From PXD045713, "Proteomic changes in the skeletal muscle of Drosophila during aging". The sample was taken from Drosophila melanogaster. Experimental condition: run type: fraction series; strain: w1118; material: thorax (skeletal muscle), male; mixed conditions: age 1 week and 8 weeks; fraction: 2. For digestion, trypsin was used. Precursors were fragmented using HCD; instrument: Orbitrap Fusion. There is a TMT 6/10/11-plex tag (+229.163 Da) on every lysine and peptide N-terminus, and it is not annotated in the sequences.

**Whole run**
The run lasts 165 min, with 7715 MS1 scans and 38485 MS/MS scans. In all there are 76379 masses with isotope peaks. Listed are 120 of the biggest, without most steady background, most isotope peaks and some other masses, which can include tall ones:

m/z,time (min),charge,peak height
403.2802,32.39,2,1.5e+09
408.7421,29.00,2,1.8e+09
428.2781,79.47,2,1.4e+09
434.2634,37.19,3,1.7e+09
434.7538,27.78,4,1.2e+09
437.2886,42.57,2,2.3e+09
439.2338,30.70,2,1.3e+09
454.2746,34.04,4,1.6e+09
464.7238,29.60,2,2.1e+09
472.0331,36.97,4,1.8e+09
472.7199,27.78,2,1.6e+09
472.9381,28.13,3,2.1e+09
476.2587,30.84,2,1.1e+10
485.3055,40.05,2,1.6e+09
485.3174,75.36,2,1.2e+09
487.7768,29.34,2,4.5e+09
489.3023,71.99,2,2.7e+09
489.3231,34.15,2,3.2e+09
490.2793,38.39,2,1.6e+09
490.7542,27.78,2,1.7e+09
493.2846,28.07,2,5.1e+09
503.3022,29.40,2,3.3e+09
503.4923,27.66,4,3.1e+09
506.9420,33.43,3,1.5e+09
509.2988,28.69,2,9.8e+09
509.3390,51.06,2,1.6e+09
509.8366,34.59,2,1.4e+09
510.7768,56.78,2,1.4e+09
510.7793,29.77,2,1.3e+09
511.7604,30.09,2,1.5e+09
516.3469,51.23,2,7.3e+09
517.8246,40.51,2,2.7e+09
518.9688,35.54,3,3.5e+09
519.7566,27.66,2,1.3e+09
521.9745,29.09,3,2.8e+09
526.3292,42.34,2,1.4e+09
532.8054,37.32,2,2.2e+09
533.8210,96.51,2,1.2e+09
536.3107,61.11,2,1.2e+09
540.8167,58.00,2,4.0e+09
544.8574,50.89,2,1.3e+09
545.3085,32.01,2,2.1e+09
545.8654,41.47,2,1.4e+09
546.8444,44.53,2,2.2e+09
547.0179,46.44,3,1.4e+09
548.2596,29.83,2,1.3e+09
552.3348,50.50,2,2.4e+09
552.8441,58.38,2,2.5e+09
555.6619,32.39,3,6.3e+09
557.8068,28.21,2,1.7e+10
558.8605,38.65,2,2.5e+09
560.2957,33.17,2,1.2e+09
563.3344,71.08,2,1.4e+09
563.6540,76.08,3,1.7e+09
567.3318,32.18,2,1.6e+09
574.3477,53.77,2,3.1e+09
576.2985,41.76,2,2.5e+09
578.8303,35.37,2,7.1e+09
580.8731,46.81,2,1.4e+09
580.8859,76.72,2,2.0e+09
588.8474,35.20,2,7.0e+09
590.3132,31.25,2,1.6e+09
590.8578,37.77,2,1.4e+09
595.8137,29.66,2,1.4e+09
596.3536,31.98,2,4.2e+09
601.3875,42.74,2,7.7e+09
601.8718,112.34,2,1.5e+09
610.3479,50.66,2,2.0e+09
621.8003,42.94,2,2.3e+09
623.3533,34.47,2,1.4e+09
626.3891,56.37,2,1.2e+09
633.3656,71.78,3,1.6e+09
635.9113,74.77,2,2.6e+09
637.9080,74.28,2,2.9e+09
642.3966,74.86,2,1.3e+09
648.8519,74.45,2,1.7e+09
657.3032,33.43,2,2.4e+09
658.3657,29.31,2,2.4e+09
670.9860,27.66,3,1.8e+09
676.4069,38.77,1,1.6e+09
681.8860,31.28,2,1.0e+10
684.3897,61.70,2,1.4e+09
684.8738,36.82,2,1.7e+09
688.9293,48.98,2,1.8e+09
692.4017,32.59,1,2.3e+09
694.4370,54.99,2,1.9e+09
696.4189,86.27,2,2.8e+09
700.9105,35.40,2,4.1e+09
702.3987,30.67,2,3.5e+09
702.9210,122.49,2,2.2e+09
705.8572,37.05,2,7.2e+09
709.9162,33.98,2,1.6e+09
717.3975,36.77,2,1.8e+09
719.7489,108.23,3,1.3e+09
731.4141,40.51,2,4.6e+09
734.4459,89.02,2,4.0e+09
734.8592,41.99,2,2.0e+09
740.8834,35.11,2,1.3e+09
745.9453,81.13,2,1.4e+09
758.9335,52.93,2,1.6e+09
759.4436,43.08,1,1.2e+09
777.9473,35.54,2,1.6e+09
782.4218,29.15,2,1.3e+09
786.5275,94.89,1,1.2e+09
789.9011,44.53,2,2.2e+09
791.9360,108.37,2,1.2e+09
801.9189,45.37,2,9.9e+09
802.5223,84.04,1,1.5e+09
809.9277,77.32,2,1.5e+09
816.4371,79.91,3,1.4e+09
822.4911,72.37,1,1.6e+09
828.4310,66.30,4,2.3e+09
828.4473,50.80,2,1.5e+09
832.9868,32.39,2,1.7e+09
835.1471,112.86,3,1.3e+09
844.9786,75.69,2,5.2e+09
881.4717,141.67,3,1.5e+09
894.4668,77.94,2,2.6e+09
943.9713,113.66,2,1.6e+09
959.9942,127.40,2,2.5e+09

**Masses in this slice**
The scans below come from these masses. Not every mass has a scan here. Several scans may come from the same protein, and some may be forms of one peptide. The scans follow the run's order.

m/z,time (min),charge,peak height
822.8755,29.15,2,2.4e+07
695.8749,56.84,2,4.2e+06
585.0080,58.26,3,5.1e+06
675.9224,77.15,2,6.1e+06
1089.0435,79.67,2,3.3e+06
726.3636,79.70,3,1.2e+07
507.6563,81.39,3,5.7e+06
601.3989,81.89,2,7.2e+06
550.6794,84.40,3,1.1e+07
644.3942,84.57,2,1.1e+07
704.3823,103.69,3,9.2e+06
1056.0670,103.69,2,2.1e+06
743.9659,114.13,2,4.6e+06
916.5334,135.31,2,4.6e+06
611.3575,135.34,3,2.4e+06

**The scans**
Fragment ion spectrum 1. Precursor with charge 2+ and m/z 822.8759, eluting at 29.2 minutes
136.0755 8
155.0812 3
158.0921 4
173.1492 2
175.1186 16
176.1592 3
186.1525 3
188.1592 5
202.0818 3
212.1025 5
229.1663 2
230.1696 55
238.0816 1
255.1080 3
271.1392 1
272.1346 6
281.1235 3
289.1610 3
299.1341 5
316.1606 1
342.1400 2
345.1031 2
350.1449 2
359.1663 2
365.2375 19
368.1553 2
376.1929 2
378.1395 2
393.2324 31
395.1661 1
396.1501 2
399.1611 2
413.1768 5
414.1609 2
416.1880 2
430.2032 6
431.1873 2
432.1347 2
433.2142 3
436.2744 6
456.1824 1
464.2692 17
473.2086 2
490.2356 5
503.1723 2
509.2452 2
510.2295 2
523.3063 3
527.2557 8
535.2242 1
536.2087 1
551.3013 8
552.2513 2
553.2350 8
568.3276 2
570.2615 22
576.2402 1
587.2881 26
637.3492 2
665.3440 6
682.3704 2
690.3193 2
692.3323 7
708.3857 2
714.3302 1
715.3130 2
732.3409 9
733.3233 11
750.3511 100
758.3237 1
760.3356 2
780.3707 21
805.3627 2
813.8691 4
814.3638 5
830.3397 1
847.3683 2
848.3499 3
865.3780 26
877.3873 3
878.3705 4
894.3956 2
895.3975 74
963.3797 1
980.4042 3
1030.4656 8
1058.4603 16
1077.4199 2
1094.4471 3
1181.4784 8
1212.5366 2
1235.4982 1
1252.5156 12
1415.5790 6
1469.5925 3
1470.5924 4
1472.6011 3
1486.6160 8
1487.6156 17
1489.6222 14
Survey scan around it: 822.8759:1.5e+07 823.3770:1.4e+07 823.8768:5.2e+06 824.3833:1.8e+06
Possible sequences:
1. YASNDDYPGGSNR (near certain, 99%)
Protein: Piezo-type mechanosensitive ion channel component (Piezo, M9MSG8)
Ions assigned: imm(Y) 136.0755, int(PG) 155.0812, y1-NH3 158.0921, y1 175.1186, int(SN) 202.0818, int(PGG) 212.1025, cleaved tag 230.1696, y2-NH3 272.1346, y2 289.1610, int(PGGS) 299.1341, int(NDD) 345.1031, y3-NH3 359.1663, a1 365.2375, y3 376.1929, b1 393.2324, int(PGGSN) 413.1768, y4-NH3 416.1880, int(SNDD) 432.1347, y4 433.2142, a2 436.2744, b2 464.2692, y5-NH3 473.2086, y5 490.2356, a3 523.3063, b3 551.3013, y6-NH3 570.2615, y6 587.2881, a4 637.3492, b4 665.3440, y7-H2O 732.3409, y7-NH3 733.3233, y7 750.3511, b5 780.3707, p-H2O 2+ 813.8691, p-NH3 2+ 814.3638, y8-H2O 847.3683, y8-NH3 848.3499, y8 865.3780, b6-H2O 877.3873, b6-NH3 878.3705, b6 895.3975, y9-NH3 963.3797, y9 980.4042, a7 1030.4656, b7 1058.4603, y10-NH3 1077.4199, y10 1094.4471, y11 1181.4784, b9 1212.5366, y12-NH3 1235.4982, y12 1252.5156

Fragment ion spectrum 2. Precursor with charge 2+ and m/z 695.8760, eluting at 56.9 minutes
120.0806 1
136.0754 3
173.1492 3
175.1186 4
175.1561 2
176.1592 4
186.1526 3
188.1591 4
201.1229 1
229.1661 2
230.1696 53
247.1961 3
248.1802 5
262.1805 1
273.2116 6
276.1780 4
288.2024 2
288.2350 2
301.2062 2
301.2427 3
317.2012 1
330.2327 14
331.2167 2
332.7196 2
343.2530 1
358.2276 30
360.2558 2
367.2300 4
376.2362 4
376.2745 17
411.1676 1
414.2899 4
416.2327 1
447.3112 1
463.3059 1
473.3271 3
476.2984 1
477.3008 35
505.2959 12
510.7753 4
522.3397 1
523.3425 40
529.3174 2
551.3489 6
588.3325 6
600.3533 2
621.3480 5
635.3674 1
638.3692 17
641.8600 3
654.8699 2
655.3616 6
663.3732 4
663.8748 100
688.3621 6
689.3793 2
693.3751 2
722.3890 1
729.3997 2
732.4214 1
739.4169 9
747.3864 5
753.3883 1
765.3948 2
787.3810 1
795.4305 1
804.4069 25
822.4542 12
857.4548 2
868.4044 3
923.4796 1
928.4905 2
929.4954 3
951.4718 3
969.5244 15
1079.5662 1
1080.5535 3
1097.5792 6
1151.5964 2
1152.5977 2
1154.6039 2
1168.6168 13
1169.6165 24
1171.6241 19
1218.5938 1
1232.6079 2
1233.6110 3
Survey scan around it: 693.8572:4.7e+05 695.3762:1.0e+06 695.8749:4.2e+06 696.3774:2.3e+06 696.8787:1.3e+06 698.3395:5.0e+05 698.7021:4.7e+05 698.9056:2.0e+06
Possible sequences:
1. QFM[Oxidation]TDFK (very likely, 90%)
Protein: Galectin (galectin, M9NCX9)
Ions assigned: imm(F) 120.0806, cleaved tag 230.1696, a1 330.2327, b1 358.2276, y1 376.2745, a2 477.3008, b2 505.2959, y2 523.3425, b3-CH4SO 588.3325, y3-NH3 621.3480, y3 638.3692, p-CH4SO 2+ 663.8748, b4-CH4SO 689.3793, y4-NH3 722.3890, y4 739.4169, b5-CH4SO 804.4069, y5-CH4SO 822.4542, b5 868.4044, b6-CH4SO 951.4718, y6-CH4SO 969.5244

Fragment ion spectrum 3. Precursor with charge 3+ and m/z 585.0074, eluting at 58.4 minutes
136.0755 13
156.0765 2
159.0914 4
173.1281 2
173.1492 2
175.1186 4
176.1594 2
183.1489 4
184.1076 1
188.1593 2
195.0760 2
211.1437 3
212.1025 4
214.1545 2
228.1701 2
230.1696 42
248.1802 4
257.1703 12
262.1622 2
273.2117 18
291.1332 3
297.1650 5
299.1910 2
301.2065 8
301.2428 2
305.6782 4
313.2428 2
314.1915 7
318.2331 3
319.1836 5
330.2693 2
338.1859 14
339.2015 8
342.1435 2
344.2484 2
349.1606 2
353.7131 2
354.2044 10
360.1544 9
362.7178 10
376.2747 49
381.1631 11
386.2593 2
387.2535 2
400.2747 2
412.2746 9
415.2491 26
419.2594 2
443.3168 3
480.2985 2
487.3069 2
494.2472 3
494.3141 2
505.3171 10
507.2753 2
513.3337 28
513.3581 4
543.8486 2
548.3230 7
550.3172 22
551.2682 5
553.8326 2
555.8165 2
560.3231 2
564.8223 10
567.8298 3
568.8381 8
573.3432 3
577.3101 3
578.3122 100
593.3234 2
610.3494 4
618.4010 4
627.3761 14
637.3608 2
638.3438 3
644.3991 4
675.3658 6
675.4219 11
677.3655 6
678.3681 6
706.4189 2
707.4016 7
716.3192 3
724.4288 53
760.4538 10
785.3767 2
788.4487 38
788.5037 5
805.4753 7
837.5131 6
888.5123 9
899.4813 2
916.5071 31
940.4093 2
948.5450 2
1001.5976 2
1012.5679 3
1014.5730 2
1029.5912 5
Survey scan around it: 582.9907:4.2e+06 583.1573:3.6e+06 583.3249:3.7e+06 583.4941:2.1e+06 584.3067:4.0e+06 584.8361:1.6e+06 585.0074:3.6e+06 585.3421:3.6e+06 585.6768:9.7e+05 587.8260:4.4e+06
Possible sequences:
1. ANYPLQLPNHK (near certain, 99%)
Protein: LD24381p1 (CG9684-RA, N0A2N3)
Ions assigned: imm(Y) 136.0755, int(PL-CO) 183.1489, int(PN-CO) 184.1076, int(PL) 211.1437, int(PN) 212.1025, cleaved tag 230.1696, y2 2+ 257.1703, a1 273.2117, b1 301.2065, y3-NH3 2+ 305.6782, y3 2+ 314.1915, int(PLQ) 339.2015, int(PNH) 349.1606, y4-NH3 2+ 354.2044, y4 2+ 362.7178, y1 376.2747, a2 387.2535, b2 415.2491, y5 2+ 419.2594, y2 513.3337, a3 550.3172, b3 578.3122, y3-NH3 610.3494, y3 627.3761, b4 675.3658, y4-H2O 706.4189, y4-NH3 707.4016, y4 724.4288, a5 760.4538, b5 788.4487, y5 837.5131, a6 888.5123, b6-NH3 899.4813, b6 916.5071, y6-NH3 948.5450, a7 1001.5976, b7-NH3 1012.5679, b7 1029.5912

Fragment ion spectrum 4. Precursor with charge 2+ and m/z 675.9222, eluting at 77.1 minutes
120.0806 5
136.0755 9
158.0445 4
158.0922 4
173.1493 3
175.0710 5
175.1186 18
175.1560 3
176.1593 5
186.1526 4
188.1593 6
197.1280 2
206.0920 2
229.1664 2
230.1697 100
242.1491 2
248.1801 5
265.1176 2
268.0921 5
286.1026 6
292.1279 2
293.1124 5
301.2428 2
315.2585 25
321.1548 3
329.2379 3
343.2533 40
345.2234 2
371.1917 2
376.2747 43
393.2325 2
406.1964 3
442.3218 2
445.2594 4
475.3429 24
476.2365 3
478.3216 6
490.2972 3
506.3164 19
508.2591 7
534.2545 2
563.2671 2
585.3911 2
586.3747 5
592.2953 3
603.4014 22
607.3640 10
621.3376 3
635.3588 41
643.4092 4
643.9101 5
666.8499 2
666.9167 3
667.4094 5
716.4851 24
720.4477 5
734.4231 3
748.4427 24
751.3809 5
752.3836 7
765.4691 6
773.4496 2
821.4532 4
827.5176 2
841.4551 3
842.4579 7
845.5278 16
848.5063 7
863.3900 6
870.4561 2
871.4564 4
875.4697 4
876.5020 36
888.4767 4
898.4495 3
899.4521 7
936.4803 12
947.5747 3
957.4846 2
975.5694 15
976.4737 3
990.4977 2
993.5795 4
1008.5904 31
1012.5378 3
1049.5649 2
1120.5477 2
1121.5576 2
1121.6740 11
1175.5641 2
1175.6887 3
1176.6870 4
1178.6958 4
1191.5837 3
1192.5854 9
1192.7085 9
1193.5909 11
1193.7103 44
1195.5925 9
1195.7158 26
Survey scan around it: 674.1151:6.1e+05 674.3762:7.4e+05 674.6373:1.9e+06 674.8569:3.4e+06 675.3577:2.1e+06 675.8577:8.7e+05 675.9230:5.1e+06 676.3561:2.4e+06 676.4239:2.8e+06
Possible sequences:
1. LYELQVK (very likely, 95%)
Protein: Neither inactivation nor afterpotential protein C (ninaC, P10676)
Ions assigned: imm(Y) 136.0755, cleaved tag 230.1697, int(LQ) 242.1491, int(YE-CO) 265.1176, int(YE) 293.1124, a1 315.2585, b1 343.2533, int(ELQ) 371.1917, y1 376.2747, int(YEL) 406.1964, y2 475.3429, a2 478.3216, b2 506.3164, int(YELQ) 534.2545, y3-H2O 585.3911, y3-NH3 586.3747, y3 603.4014, a3 607.3640, b3 635.3588, p-H2O 2+ 666.9167, p-NH3 2+ 667.4094, y4 716.4851, a4 720.4477, b4 748.4427, y5-H2O 827.5176, y5 845.5278, a5 848.5063, b5 876.5020, a6 947.5747, b6 975.5694, y6 1008.5904

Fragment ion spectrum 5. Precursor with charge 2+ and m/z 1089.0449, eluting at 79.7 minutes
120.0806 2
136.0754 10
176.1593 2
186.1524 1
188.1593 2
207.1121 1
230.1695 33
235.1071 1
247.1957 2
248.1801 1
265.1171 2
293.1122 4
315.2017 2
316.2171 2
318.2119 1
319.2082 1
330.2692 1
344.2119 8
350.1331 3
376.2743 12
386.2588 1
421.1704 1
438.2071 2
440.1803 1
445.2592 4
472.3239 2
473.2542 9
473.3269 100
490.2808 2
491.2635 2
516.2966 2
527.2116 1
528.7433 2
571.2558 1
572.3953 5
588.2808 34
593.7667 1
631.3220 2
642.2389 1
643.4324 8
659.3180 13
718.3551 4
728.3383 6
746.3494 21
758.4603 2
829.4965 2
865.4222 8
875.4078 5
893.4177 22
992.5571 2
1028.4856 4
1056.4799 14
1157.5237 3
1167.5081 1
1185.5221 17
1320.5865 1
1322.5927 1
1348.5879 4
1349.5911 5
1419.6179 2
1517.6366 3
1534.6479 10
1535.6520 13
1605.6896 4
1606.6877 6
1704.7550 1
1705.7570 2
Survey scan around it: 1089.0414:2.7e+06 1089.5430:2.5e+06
Possible sequences:
1. NEDASFYEYADAVPK (near certain, 99%)
Protein: Galectin (galectin, M9NCX9)
Ions assigned: imm(F) 120.0806, imm(Y) 136.0754, int(SF-CO) 207.1121, cleaved tag 230.1695, int(SF) 235.1071, int(YE-CO) 265.1171, int(YE) 293.1122, a1 316.2171, b1 344.2119, int(YAD) 350.1331, y1 376.2743, int(DASF) 421.1704, int(FYE) 440.1803, a2 445.2592, b2 473.2542, y2 473.3269, int(SFYE) 527.2116, b3-NH3 571.2558, y3 572.3953, b3 588.2808, a4 631.3220, y4 643.4324, b4 659.3180, a5 718.3551, b5-H2O 728.3383, b5 746.3494, y5 758.4603, y6 829.4965, a6 865.4222, b6-H2O 875.4078, b6 893.4177, y7 992.5571, a7 1028.4856, b7 1056.4799, a8 1157.5237, b8-H2O 1167.5081, b8 1185.5221, a9 1320.5865, b9 1348.5879, b9 13C 1349.5911, b10 1419.6179, b11 1534.6479, b11 13C 1535.6520, b12 1605.6896, b12 13C 1606.6877, b13 1704.7550, b13 13C 1705.7570

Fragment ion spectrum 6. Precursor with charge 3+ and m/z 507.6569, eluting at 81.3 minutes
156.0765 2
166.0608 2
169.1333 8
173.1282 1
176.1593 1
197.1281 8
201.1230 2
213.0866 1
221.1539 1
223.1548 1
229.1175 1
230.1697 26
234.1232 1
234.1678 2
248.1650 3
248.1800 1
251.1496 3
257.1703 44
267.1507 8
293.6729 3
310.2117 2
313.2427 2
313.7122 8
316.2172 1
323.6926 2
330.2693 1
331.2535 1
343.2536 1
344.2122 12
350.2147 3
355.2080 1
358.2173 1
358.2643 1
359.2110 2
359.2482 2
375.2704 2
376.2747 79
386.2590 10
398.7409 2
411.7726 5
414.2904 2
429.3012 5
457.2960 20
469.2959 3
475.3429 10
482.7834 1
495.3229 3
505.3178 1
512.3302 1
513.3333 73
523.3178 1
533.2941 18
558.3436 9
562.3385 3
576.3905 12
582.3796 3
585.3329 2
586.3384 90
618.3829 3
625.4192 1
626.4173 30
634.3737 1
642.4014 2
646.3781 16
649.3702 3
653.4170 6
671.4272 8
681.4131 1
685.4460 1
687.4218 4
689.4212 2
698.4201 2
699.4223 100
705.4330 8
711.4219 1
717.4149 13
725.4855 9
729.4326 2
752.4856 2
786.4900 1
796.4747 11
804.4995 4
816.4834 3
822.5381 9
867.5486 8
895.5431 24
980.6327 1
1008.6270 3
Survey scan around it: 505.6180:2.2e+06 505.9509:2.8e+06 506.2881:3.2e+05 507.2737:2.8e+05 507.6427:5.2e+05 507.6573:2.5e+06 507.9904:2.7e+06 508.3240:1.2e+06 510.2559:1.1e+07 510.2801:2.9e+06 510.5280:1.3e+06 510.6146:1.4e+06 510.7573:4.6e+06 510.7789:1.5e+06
Possible sequences:
1. NLELPVIHK (near certain, 99%)
Protein: LD24381p1 (CG9684-RA, N0A2N3)
Ions assigned: int(PV-CO) 169.1333, int(PV) 197.1281, int(IH-CO) 223.1548, cleaved tag 230.1697, int(IH) 251.1496, y2 2+ 257.1703, int(LPV) 310.2117, y3 2+ 313.7122, a1 316.2172, b1 344.2122, y1-H2O 358.2643, y1-NH3 359.2482, y1 376.2747, y5 2+ 411.7726, a2 429.3012, b2 457.2960, y2-H2O 495.3229, y2 513.3333, a3 558.3436, b3 586.3384, y3 626.4173, a4 671.4272, b4-H2O 681.4131, b4 699.4223, y4 725.4855, b5 796.4747, y5 822.5381, a6 867.5486, b6 895.5431, a7 980.6327, b7 1008.6270

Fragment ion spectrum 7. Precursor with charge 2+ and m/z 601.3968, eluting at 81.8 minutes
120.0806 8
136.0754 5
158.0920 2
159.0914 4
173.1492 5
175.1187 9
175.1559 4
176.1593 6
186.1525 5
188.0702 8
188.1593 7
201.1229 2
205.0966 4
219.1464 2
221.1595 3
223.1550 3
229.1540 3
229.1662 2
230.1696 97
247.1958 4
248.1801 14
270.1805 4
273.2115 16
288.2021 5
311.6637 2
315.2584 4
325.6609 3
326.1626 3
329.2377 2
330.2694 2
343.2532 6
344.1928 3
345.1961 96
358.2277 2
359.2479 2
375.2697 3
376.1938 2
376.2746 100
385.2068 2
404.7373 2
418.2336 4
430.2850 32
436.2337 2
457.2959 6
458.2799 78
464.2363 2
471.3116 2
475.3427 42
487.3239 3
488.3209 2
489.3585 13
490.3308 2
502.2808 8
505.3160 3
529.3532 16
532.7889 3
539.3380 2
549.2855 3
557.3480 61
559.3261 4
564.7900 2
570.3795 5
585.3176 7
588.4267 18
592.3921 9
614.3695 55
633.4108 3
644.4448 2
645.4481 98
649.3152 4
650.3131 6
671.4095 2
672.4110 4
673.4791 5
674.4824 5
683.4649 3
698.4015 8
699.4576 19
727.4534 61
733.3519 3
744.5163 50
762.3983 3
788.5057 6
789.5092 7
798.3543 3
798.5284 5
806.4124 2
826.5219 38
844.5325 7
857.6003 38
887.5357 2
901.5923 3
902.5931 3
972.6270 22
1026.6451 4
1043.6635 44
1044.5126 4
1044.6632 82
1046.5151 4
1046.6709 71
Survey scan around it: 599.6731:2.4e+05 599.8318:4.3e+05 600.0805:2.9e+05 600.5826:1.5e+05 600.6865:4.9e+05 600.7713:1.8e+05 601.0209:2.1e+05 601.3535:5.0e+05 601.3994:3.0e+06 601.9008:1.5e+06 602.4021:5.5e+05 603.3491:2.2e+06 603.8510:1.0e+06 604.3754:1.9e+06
Possible sequences:
1. DLVGLVK (near certain, 99%)
Protein: Piezo-type mechanosensitive ion channel component (Piezo, M9MSG8)
Ions assigned: cleaved tag 230.1696, int(LVG) 270.1805, b1 345.1961, y1-NH3 359.2479, y1 376.2746, a2 430.2850, b2 458.2799, y2 475.3427, a3 529.3532, b3-H2O 539.3380, b3 557.3480, y3 588.4267, p-H2O 2+ 592.3921, b4 614.3695, y4 645.4481, a5 699.4576, b5 727.4534, y5 744.5163, a6 798.5284, b6 826.5219, y6 857.6003

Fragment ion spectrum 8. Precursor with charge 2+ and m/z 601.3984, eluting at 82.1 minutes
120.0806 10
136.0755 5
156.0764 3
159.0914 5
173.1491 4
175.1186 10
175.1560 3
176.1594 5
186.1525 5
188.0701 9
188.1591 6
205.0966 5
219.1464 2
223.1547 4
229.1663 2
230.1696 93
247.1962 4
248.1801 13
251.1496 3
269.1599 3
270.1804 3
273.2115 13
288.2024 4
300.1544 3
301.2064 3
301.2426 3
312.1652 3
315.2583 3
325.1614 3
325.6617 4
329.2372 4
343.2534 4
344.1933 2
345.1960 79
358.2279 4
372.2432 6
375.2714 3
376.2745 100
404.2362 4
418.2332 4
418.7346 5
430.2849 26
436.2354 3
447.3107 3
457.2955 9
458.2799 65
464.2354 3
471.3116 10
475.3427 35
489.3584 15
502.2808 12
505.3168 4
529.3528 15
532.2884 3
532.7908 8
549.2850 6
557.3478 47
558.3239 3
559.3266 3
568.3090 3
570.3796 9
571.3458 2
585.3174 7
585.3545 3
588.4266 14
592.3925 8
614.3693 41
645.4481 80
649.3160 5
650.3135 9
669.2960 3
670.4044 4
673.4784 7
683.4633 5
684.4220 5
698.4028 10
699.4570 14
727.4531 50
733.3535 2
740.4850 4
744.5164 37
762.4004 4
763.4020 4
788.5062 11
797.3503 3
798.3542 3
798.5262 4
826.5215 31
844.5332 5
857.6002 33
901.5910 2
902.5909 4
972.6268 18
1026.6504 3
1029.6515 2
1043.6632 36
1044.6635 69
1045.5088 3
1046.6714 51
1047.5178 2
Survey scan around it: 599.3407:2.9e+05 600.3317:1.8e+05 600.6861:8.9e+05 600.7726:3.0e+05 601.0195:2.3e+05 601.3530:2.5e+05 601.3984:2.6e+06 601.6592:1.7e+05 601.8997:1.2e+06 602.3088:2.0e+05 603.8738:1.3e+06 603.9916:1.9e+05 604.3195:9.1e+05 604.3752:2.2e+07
The same precursor as scan 7 and at about the same time. Recurring here: scan 7's b5, b6, y1, y2, y3, y4, y5 and y6.
Possible sequences:
1. DLVGLVK (near certain, 99%)
Protein: Piezo-type mechanosensitive ion channel component (Piezo, M9MSG8)
Ions assigned: cleaved tag 230.1696, int(LVG) 270.1804, b1 345.1960, y1 376.2745, a2 430.2849, b2 458.2799, y2 475.3427, a3 529.3528, b3 557.3478, y3 588.4266, p-H2O 2+ 592.3925, b4 614.3693, y4 645.4481, a5 699.4570, b5 727.4531, y5 744.5164, a6 798.5262, b6 826.5215, y6 857.6002

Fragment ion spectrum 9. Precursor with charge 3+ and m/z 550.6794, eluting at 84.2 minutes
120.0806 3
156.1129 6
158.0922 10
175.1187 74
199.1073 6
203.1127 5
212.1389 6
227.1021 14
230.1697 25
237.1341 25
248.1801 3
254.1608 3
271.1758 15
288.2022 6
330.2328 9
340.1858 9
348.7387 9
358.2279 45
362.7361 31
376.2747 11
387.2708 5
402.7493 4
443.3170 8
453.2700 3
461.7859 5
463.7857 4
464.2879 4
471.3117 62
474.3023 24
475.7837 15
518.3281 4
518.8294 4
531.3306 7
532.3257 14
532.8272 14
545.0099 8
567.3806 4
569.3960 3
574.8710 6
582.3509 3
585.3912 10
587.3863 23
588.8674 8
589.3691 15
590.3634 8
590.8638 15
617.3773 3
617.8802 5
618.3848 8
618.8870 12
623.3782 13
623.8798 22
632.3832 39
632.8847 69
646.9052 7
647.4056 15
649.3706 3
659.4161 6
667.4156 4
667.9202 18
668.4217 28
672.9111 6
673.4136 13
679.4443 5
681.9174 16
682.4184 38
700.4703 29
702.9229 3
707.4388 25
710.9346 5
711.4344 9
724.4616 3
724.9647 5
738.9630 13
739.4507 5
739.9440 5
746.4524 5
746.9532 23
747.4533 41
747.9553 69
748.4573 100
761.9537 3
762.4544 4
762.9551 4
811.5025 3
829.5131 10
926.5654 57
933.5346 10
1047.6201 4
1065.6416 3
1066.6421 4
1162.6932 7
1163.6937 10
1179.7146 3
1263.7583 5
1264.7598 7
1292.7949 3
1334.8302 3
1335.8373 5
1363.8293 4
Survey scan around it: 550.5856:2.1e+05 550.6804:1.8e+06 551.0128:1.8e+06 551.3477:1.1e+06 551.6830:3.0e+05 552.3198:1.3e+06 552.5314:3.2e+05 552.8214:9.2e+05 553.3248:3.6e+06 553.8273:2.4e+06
Possible sequences:
1. QLPRPELISVIR (near certain, 99%)
Protein: Small ribosomal subunit protein bS6m (mRpS6, Q9VZD5)
Ions assigned: y1-NH3 158.0922, y1 175.1187, int(PE-CO) 199.1073, int(PE) 227.1021, cleaved tag 230.1697, int(PR) 254.1608, y2-NH3 271.1758, y2 288.2022, a1 330.2328, int(PEL) 340.1858, b1 358.2279, b4 2+ 362.7361, y3 387.2708, b5-NH3 2+ 402.7493, a2 443.3170, int(PELI) 453.2700, y8 2+ 463.7857, y8 2+ 13C 464.2879, b2 471.3117, y4 474.3023, b6 2+ 475.7837, b7 2+ 532.3257, y9-H2O 2+ 532.8272, y5 587.3863, b8 2+ 588.8674, y10 2+ 590.3634, b9-H2O 2+ 623.3782, b9 2+ 632.3832, y11 2+ 646.9052, b10-H2O 2+ 672.9111, b10 2+ 681.9174, y6 700.4703, b4-NH3 707.4388, b4 724.4616, y7-H2O 811.5025, y7 829.5131, y8 926.5654, b6-NH3 933.5346, y9-NH3 1065.6416, y9-NH3 13C 1066.6421, y10-NH3 1162.6932, y10 1179.7146, b9 1263.7583, b9 13C 1264.7598, y11 1292.7949

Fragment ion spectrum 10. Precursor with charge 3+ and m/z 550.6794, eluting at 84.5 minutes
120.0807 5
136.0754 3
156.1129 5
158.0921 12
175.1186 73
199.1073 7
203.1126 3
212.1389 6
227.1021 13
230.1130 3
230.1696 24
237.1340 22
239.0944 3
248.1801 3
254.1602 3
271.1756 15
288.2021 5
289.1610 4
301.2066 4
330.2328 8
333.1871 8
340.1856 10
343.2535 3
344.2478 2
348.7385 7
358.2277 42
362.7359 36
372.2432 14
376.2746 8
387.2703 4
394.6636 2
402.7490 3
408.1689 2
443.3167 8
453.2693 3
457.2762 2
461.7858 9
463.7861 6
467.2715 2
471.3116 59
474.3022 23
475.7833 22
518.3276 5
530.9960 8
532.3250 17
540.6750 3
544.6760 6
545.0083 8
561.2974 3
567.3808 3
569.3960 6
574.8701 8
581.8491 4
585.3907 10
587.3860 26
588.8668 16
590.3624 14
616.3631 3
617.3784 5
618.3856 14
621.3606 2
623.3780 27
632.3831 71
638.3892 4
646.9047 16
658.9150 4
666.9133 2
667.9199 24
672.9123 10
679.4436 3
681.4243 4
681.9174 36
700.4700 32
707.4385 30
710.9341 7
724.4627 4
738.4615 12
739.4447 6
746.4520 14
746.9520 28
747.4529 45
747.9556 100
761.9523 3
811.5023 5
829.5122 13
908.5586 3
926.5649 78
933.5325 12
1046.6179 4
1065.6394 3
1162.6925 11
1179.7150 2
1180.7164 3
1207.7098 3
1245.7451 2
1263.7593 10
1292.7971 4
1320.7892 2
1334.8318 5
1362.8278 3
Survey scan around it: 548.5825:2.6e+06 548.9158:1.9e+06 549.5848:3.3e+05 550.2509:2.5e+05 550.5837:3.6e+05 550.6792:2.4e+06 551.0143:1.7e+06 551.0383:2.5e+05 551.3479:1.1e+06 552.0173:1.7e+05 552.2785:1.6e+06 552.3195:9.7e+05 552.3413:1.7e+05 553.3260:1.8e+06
The same precursor as scan 9 and at about the same time. Recurring here: that scan's y6, y7, y8, y8 2+, y10, y10 2+, y11 and y11 2+.
Possible sequences:
1. QLPRPELISVIR (near certain, 99%)
Protein: Small ribosomal subunit protein bS6m (mRpS6, Q9VZD5)
Ions assigned: y1-NH3 158.0921, y1 175.1186, int(PE-CO) 199.1073, int(PE) 227.1021, cleaved tag 230.1696, int(PR) 254.1602, y2-NH3 271.1756, y2 288.2021, a1 330.2328, int(PEL) 340.1856, b1 358.2277, b4 2+ 362.7359, y3 387.2703, b5-NH3 2+ 402.7490, a2 443.3167, int(PELI) 453.2693, y4-NH3 457.2762, y8 2+ 463.7861, b6-NH3 2+ 467.2715, b2 471.3116, y4 474.3022, b6 2+ 475.7833, b7 2+ 532.3250, p-H2O 3+ 544.6760, p-NH3 3+ 545.0083, y10-NH3 2+ 581.8491, y5 587.3860, b8 2+ 588.8668, y10 2+ 590.3624, b9-H2O 2+ 623.3780, b9 2+ 632.3831, y11-NH3 2+ 638.3892, y11 2+ 646.9047, b10-H2O 2+ 672.9123, b10 2+ 681.9174, y6 700.4700, b4-NH3 707.4385, b4 724.4627, b11 2+ 738.4615, y7-H2O 811.5023, y7 829.5122, y8-H2O 908.5586, y8 926.5649, b6-NH3 933.5325, b7-NH3 1046.6179, y9-NH3 1065.6394, y10-NH3 1162.6925, y10 1179.7150, y10 13C 1180.7164, b9-H2O 1245.7451, b9 1263.7593, y11 1292.7971, a10 1334.8318, b10 1362.8278

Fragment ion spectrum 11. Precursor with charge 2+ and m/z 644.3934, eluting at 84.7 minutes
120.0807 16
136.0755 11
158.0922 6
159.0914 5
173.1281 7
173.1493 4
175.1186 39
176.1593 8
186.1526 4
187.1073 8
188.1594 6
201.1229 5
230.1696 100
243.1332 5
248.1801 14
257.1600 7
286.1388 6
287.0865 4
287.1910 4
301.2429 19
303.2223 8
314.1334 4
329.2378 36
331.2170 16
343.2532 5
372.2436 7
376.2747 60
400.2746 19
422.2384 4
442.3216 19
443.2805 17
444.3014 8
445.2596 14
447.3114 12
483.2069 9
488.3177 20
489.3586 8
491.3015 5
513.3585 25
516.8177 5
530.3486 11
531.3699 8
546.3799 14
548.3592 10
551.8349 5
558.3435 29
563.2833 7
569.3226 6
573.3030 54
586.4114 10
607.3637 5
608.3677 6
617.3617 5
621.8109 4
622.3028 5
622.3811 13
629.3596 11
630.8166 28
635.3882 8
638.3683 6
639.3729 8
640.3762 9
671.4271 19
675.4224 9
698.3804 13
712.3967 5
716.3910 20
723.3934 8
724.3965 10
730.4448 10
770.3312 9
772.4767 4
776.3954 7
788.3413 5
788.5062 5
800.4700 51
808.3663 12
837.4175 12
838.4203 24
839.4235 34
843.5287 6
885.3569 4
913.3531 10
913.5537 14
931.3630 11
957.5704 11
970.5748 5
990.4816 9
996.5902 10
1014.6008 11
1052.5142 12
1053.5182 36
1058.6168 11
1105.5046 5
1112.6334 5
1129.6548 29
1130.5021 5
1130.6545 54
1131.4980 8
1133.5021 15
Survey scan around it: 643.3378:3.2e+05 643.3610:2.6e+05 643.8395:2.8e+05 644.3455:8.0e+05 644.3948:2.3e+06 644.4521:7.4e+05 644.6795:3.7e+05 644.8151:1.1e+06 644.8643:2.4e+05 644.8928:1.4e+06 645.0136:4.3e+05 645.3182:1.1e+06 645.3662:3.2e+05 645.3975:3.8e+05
Possible sequences:
1. TNILELTVR (near certain, 99%)
Protein: tRNA-dihydrouridine(47) synthase [NAD(P)(+)] (Dus3, Q8MRT5)
Ions assigned: y1-NH3 158.0922, y1 175.1186, cleaved tag 230.1696, y2-NH3 257.1600, a1 303.2223, b1 331.2170, b2 445.2596, y4 488.3177, a3 530.3486, b3 558.3435, y5 617.3617, p-H2O 2+ 635.3882, b4 671.4271, y6 730.4448, a5 772.4767, b5 800.4700, y7 843.5287, b6 913.5537, y8 957.5704, b7-H2O 996.5902, b7 1014.6008

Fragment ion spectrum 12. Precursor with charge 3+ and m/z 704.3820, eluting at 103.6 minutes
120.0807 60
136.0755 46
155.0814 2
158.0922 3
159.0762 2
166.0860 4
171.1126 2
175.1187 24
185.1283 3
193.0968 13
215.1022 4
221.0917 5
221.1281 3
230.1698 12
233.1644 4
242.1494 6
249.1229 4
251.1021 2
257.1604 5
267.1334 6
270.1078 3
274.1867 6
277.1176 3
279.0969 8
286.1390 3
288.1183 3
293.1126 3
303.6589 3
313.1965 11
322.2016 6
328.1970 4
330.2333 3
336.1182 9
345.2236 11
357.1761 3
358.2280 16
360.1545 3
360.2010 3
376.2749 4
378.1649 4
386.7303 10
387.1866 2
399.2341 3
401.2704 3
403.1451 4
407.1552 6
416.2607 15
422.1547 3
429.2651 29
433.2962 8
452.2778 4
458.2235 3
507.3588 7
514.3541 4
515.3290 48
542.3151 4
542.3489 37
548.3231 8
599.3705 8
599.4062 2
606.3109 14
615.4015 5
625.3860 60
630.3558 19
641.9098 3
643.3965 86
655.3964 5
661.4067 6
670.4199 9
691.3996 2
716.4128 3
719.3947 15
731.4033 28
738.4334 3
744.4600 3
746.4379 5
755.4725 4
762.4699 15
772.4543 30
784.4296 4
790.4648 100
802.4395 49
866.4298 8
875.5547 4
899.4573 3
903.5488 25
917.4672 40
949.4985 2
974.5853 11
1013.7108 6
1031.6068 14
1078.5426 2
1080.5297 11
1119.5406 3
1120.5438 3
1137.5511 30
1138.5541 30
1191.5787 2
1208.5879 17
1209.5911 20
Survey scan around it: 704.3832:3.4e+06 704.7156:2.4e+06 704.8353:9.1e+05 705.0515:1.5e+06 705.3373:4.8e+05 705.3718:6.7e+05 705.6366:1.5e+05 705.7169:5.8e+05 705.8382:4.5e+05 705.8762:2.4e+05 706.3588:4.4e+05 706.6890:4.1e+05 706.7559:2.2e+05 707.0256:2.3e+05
Possible sequences:
1. QALTFIAGYDATDVAAVR (near certain, 99%)
Protein: Piezo-type mechanosensitive ion channel component (Piezo, M9MSG8)
Ions assigned: imm(F) 120.0807, imm(Y) 136.0755, y1-NH3 158.0922, int(VA) 171.1126, y1 175.1187, int(AL) 185.1283, int(GY-CO) 193.0968, int(DV) 215.1022, int(GY) 221.0917, int(TF-CO) 221.1281, cleaved tag 230.1698, int(IAG) 242.1494, int(TF) 249.1229, int(YD-CO) 251.1021, y2-NH3 257.1604, int(DAT-H2O) 270.1078, y2 274.1867, int(YD) 279.0969, int(DVA) 286.1390, int(DAT) 288.1183, y3-NH3 328.1970, a1 330.2333, int(GYD) 336.1182, y3 345.2236, int(DVAA) 357.1761, b1 358.2280, int(ATDV) 387.1866, y4-NH3 399.2341, a2 401.2704, int(DATD) 403.1451, int(AGYD) 407.1552, y4 416.2607, b2 429.2651, a3 514.3541, y5 515.3290, b3 542.3489, a4 615.4015, b4-H2O 625.3860, y6 630.3558, b4 643.3965, y7 731.4033, a5 762.4699, b5-H2O 772.4543, y8-H2O 784.4296, b5 790.4648, y8 802.4395, a6 875.5547, y9-H2O 899.4573, b6 903.5488, y9 917.4672, b7 974.5853, b8 1031.6068, y10 1080.5297, y11-H2O 1119.5406, y11-H2O 13C 1120.5438, y11 1137.5511, y11 13C 1138.5541, y12 1208.5879, y12 13C 1209.5911

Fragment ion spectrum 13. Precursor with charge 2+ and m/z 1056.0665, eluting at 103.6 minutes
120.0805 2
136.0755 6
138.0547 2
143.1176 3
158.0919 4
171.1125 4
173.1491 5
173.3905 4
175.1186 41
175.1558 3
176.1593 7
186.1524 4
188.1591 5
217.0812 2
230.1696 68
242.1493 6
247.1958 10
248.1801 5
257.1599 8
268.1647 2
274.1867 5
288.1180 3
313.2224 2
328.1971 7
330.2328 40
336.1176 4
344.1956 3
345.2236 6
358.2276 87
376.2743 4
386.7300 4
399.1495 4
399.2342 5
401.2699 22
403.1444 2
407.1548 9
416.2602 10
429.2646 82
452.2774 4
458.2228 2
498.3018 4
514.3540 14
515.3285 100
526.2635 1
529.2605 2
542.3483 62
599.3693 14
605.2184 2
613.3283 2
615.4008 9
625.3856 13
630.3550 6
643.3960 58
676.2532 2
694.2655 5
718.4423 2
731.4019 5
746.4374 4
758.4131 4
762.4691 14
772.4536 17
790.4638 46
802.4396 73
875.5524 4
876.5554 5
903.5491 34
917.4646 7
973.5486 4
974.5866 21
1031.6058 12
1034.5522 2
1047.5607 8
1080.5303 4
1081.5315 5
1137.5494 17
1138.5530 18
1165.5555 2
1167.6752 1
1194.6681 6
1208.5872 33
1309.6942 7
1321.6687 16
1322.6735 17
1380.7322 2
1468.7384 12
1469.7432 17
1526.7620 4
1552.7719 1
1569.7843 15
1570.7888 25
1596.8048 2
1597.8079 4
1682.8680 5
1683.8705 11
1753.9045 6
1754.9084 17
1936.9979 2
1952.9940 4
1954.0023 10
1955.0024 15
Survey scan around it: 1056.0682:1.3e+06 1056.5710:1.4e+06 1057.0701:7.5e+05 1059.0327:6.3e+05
Same neutral mass as scan 12, in a different charge state and at about the same time. Shared peaks include that scan's y5, y6, y7, y8, y9, y10, y11 and y12.
Possible sequences:
1. QALTFIAGYDATDVAAVR (near certain, 99%)
Protein: Piezo-type mechanosensitive ion channel component (Piezo, M9MSG8)
Ions assigned: imm(F) 120.0805, imm(Y) 136.0755, int(VA-CO) 143.1176, y1-NH3 158.0919, int(VA) 171.1125, y1 175.1186, int(TD) 217.0812, cleaved tag 230.1696, int(IAG) 242.1493, y2-NH3 257.1599, y2 274.1867, int(DAT) 288.1180, y3-NH3 328.1971, a1 330.2328, int(GYD) 336.1176, y3 345.2236, b1 358.2276, y4-NH3 399.2342, a2 401.2699, int(DATD) 403.1444, int(AGYD) 407.1548, y4 416.2602, b2 429.2646, y5-NH3 498.3018, a3 514.3540, y5 515.3285, b3 542.3483, y6-NH3 613.3283, a4 615.4008, b4-H2O 625.3856, y6 630.3550, b4 643.3960, y7 731.4019, a5 762.4691, b5-H2O 772.4536, b5 790.4638, y8 802.4396, a6 875.5524, b6 903.5491, y9 917.4646, b7 974.5866, b8 1031.6058, p-NH3 2+ 1047.5607, y10 1080.5303, y10 13C 1081.5315, y11 1137.5494, y11 13C 1138.5530, b9 1194.6681, y12 1208.5872, b10 1309.6942, y13 1321.6687, y13 13C 1322.6735, b11 1380.7322, y14 1468.7384, y14 13C 1469.7432, y15-NH3 1552.7719, y15 1569.7843, y15 13C 1570.7888, b13 1596.8048, y16 1682.8680, y17 1753.9045

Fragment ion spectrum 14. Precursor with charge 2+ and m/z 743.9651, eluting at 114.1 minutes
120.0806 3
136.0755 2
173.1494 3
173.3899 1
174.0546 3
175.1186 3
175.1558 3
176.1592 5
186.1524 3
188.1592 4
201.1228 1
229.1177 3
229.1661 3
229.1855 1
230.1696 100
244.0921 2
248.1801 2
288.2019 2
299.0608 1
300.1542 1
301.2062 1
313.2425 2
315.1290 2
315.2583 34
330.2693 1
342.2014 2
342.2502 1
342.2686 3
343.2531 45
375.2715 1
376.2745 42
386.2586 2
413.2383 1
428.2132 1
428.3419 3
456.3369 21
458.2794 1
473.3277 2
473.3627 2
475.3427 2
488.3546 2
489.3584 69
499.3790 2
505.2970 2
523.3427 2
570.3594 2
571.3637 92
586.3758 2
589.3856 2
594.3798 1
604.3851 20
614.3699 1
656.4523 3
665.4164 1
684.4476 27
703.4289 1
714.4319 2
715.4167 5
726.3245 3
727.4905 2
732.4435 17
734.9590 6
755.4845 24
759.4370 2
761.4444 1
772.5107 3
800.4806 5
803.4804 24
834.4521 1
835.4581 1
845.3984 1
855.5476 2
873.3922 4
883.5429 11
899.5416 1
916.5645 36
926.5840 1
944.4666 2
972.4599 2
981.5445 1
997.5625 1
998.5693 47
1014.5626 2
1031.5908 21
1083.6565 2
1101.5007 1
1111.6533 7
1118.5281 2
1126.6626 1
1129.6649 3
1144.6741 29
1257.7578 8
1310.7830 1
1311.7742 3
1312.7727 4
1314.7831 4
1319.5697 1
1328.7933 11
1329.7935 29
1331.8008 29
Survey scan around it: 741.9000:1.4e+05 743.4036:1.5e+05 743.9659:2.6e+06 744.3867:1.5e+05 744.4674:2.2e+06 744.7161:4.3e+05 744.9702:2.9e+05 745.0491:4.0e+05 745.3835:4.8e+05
Possible sequences:
1. ILDLAQDLK (near certain, 99%)
Protein: Not1, isoform H (Not1, A0A0B4LEZ3)
Ions assigned: int(LD-CO) 201.1228, int(LD) 229.1177, cleaved tag 230.1696, int(QD) 244.0921, int(DLA) 300.1542, int(AQD) 315.1290, a1 315.2583, int(LDL) 342.2014, b1 343.2531, y1 376.2745, int(LDLA) 413.2383, int(DLAQ) 428.2132, a2 428.3419, b2 456.3369, y2 489.3584, b3 571.3637, y3-H2O 586.3758, y3 604.3851, a4 656.4523, b4 684.4476, y4-H2O 714.4319, y4-NH3 715.4167, a5 727.4905, y4 732.4435, p-H2O 2+ 734.9590, b5 755.4845, y5 803.4804, a6 855.5476, b6 883.5429, y6-NH3 899.5416, y6 916.5645, b7-NH3 981.5445, b7 998.5693, y7-NH3 1014.5626, y7 1031.5908, a8 1083.6565, b8 1111.6533, y8-H2O 1126.6626, y8 1144.6741

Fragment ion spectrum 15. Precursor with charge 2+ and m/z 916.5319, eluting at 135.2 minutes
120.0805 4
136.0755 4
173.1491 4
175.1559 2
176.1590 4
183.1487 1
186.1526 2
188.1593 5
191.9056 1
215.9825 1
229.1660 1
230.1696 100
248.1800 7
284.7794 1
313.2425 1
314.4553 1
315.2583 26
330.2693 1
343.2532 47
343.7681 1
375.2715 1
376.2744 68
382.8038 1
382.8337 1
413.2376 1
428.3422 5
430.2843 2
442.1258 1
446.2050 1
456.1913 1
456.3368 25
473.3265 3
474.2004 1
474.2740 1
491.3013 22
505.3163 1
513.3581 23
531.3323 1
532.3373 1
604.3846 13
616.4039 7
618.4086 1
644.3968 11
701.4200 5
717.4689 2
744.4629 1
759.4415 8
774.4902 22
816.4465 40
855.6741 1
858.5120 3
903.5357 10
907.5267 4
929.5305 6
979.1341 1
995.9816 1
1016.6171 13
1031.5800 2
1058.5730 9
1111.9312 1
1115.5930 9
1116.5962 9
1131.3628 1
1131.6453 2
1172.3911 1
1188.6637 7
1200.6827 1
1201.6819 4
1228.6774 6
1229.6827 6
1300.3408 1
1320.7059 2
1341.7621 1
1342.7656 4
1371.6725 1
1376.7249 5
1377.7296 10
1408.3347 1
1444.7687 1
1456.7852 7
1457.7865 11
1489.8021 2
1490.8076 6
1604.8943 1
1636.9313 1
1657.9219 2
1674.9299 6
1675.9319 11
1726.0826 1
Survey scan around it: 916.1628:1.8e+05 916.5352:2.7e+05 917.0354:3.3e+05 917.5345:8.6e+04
Possible sequences:
1. LLGMGDIEGLIDK (near certain, 99%)
Protein: Signal recognition particle 54 kDa protein (Srp54k, Q8T3P8)
Ions assigned: cleaved tag 230.1696, a1 315.2583, b1 343.2532, y1 376.2744, int(IEGL) 413.2376, a2 428.3422, b2 456.3368, y2-NH3 474.2740, y2 491.3013, b3 513.3581, y3 604.3846, a4 616.4039, b4 644.3968, b5 701.4200, y4 717.4689, y5 774.4902, b6 816.4465, y6 903.5357, p-H2O 2+ 907.5267, b7 929.5305, y7 1016.6171, b8 1058.5730, b9 1115.5930, b9 13C 1116.5962, y8 1131.6453, y9 1188.6637, a10 1200.6827, b10 1228.6774, b10 13C 1229.6827, b11 1341.7621, y11 1376.7249, b12 1456.7852, b12 13C 1457.7865, y12 1489.8021

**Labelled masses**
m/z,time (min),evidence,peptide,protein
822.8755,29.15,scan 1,YASNDDYPGGSNR,Piezo
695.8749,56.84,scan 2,QFM[Oxidation]TDFK,galectin
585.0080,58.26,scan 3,ANYPLQLPNHK,LD24381p1 (N0A2N3)
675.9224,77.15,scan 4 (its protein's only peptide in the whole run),LYELQVK,ninaC (rests on one peptide)
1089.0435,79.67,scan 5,NEDASFYEYADAVPK,galectin
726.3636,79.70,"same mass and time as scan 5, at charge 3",NEDASFYEYADAVPK,galectin
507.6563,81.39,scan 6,NLELPVIHK,LD24381p1 (N0A2N3)
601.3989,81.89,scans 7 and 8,DLVGLVK,Piezo
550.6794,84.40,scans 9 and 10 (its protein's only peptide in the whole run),QLPRPELISVIR,mRpS6 (rests on one peptide)
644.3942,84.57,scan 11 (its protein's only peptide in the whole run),TNILELTVR,Dus3 (rests on one peptide)
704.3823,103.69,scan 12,QALTFIAGYDATDVAAVR,Piezo
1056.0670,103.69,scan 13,QALTFIAGYDATDVAAVR,Piezo
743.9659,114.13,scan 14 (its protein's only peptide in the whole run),ILDLAQDLK,Not1 (rests on one peptide)
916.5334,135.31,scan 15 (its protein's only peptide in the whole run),LLGMGDIEGLIDK,Srp54k (rests on one peptide)
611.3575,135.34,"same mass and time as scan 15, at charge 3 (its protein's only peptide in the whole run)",LLGMGDIEGLIDK,Srp54k (rests on one peptide)

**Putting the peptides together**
- Scans 1, 7, 8, 12 and 13: 3 peptides of Piezo-type mechanosensitive ion channel component (Piezo, M9MSG8). These scans cover residues 964-970, 1104-1116 and 2227-2244 of its 2551 residues.
- Scans 2 and 5: 2 peptides of Galectin (galectin, M9NCX9). These scans cover residues 21-35 and 349-355 of its 401 residues.
- Scans 3 and 6: 2 peptides of LD24381p1 (CG9684-RA, N0A2N3). These scans cover residues 438-448 and 450-458 of its 655 residues.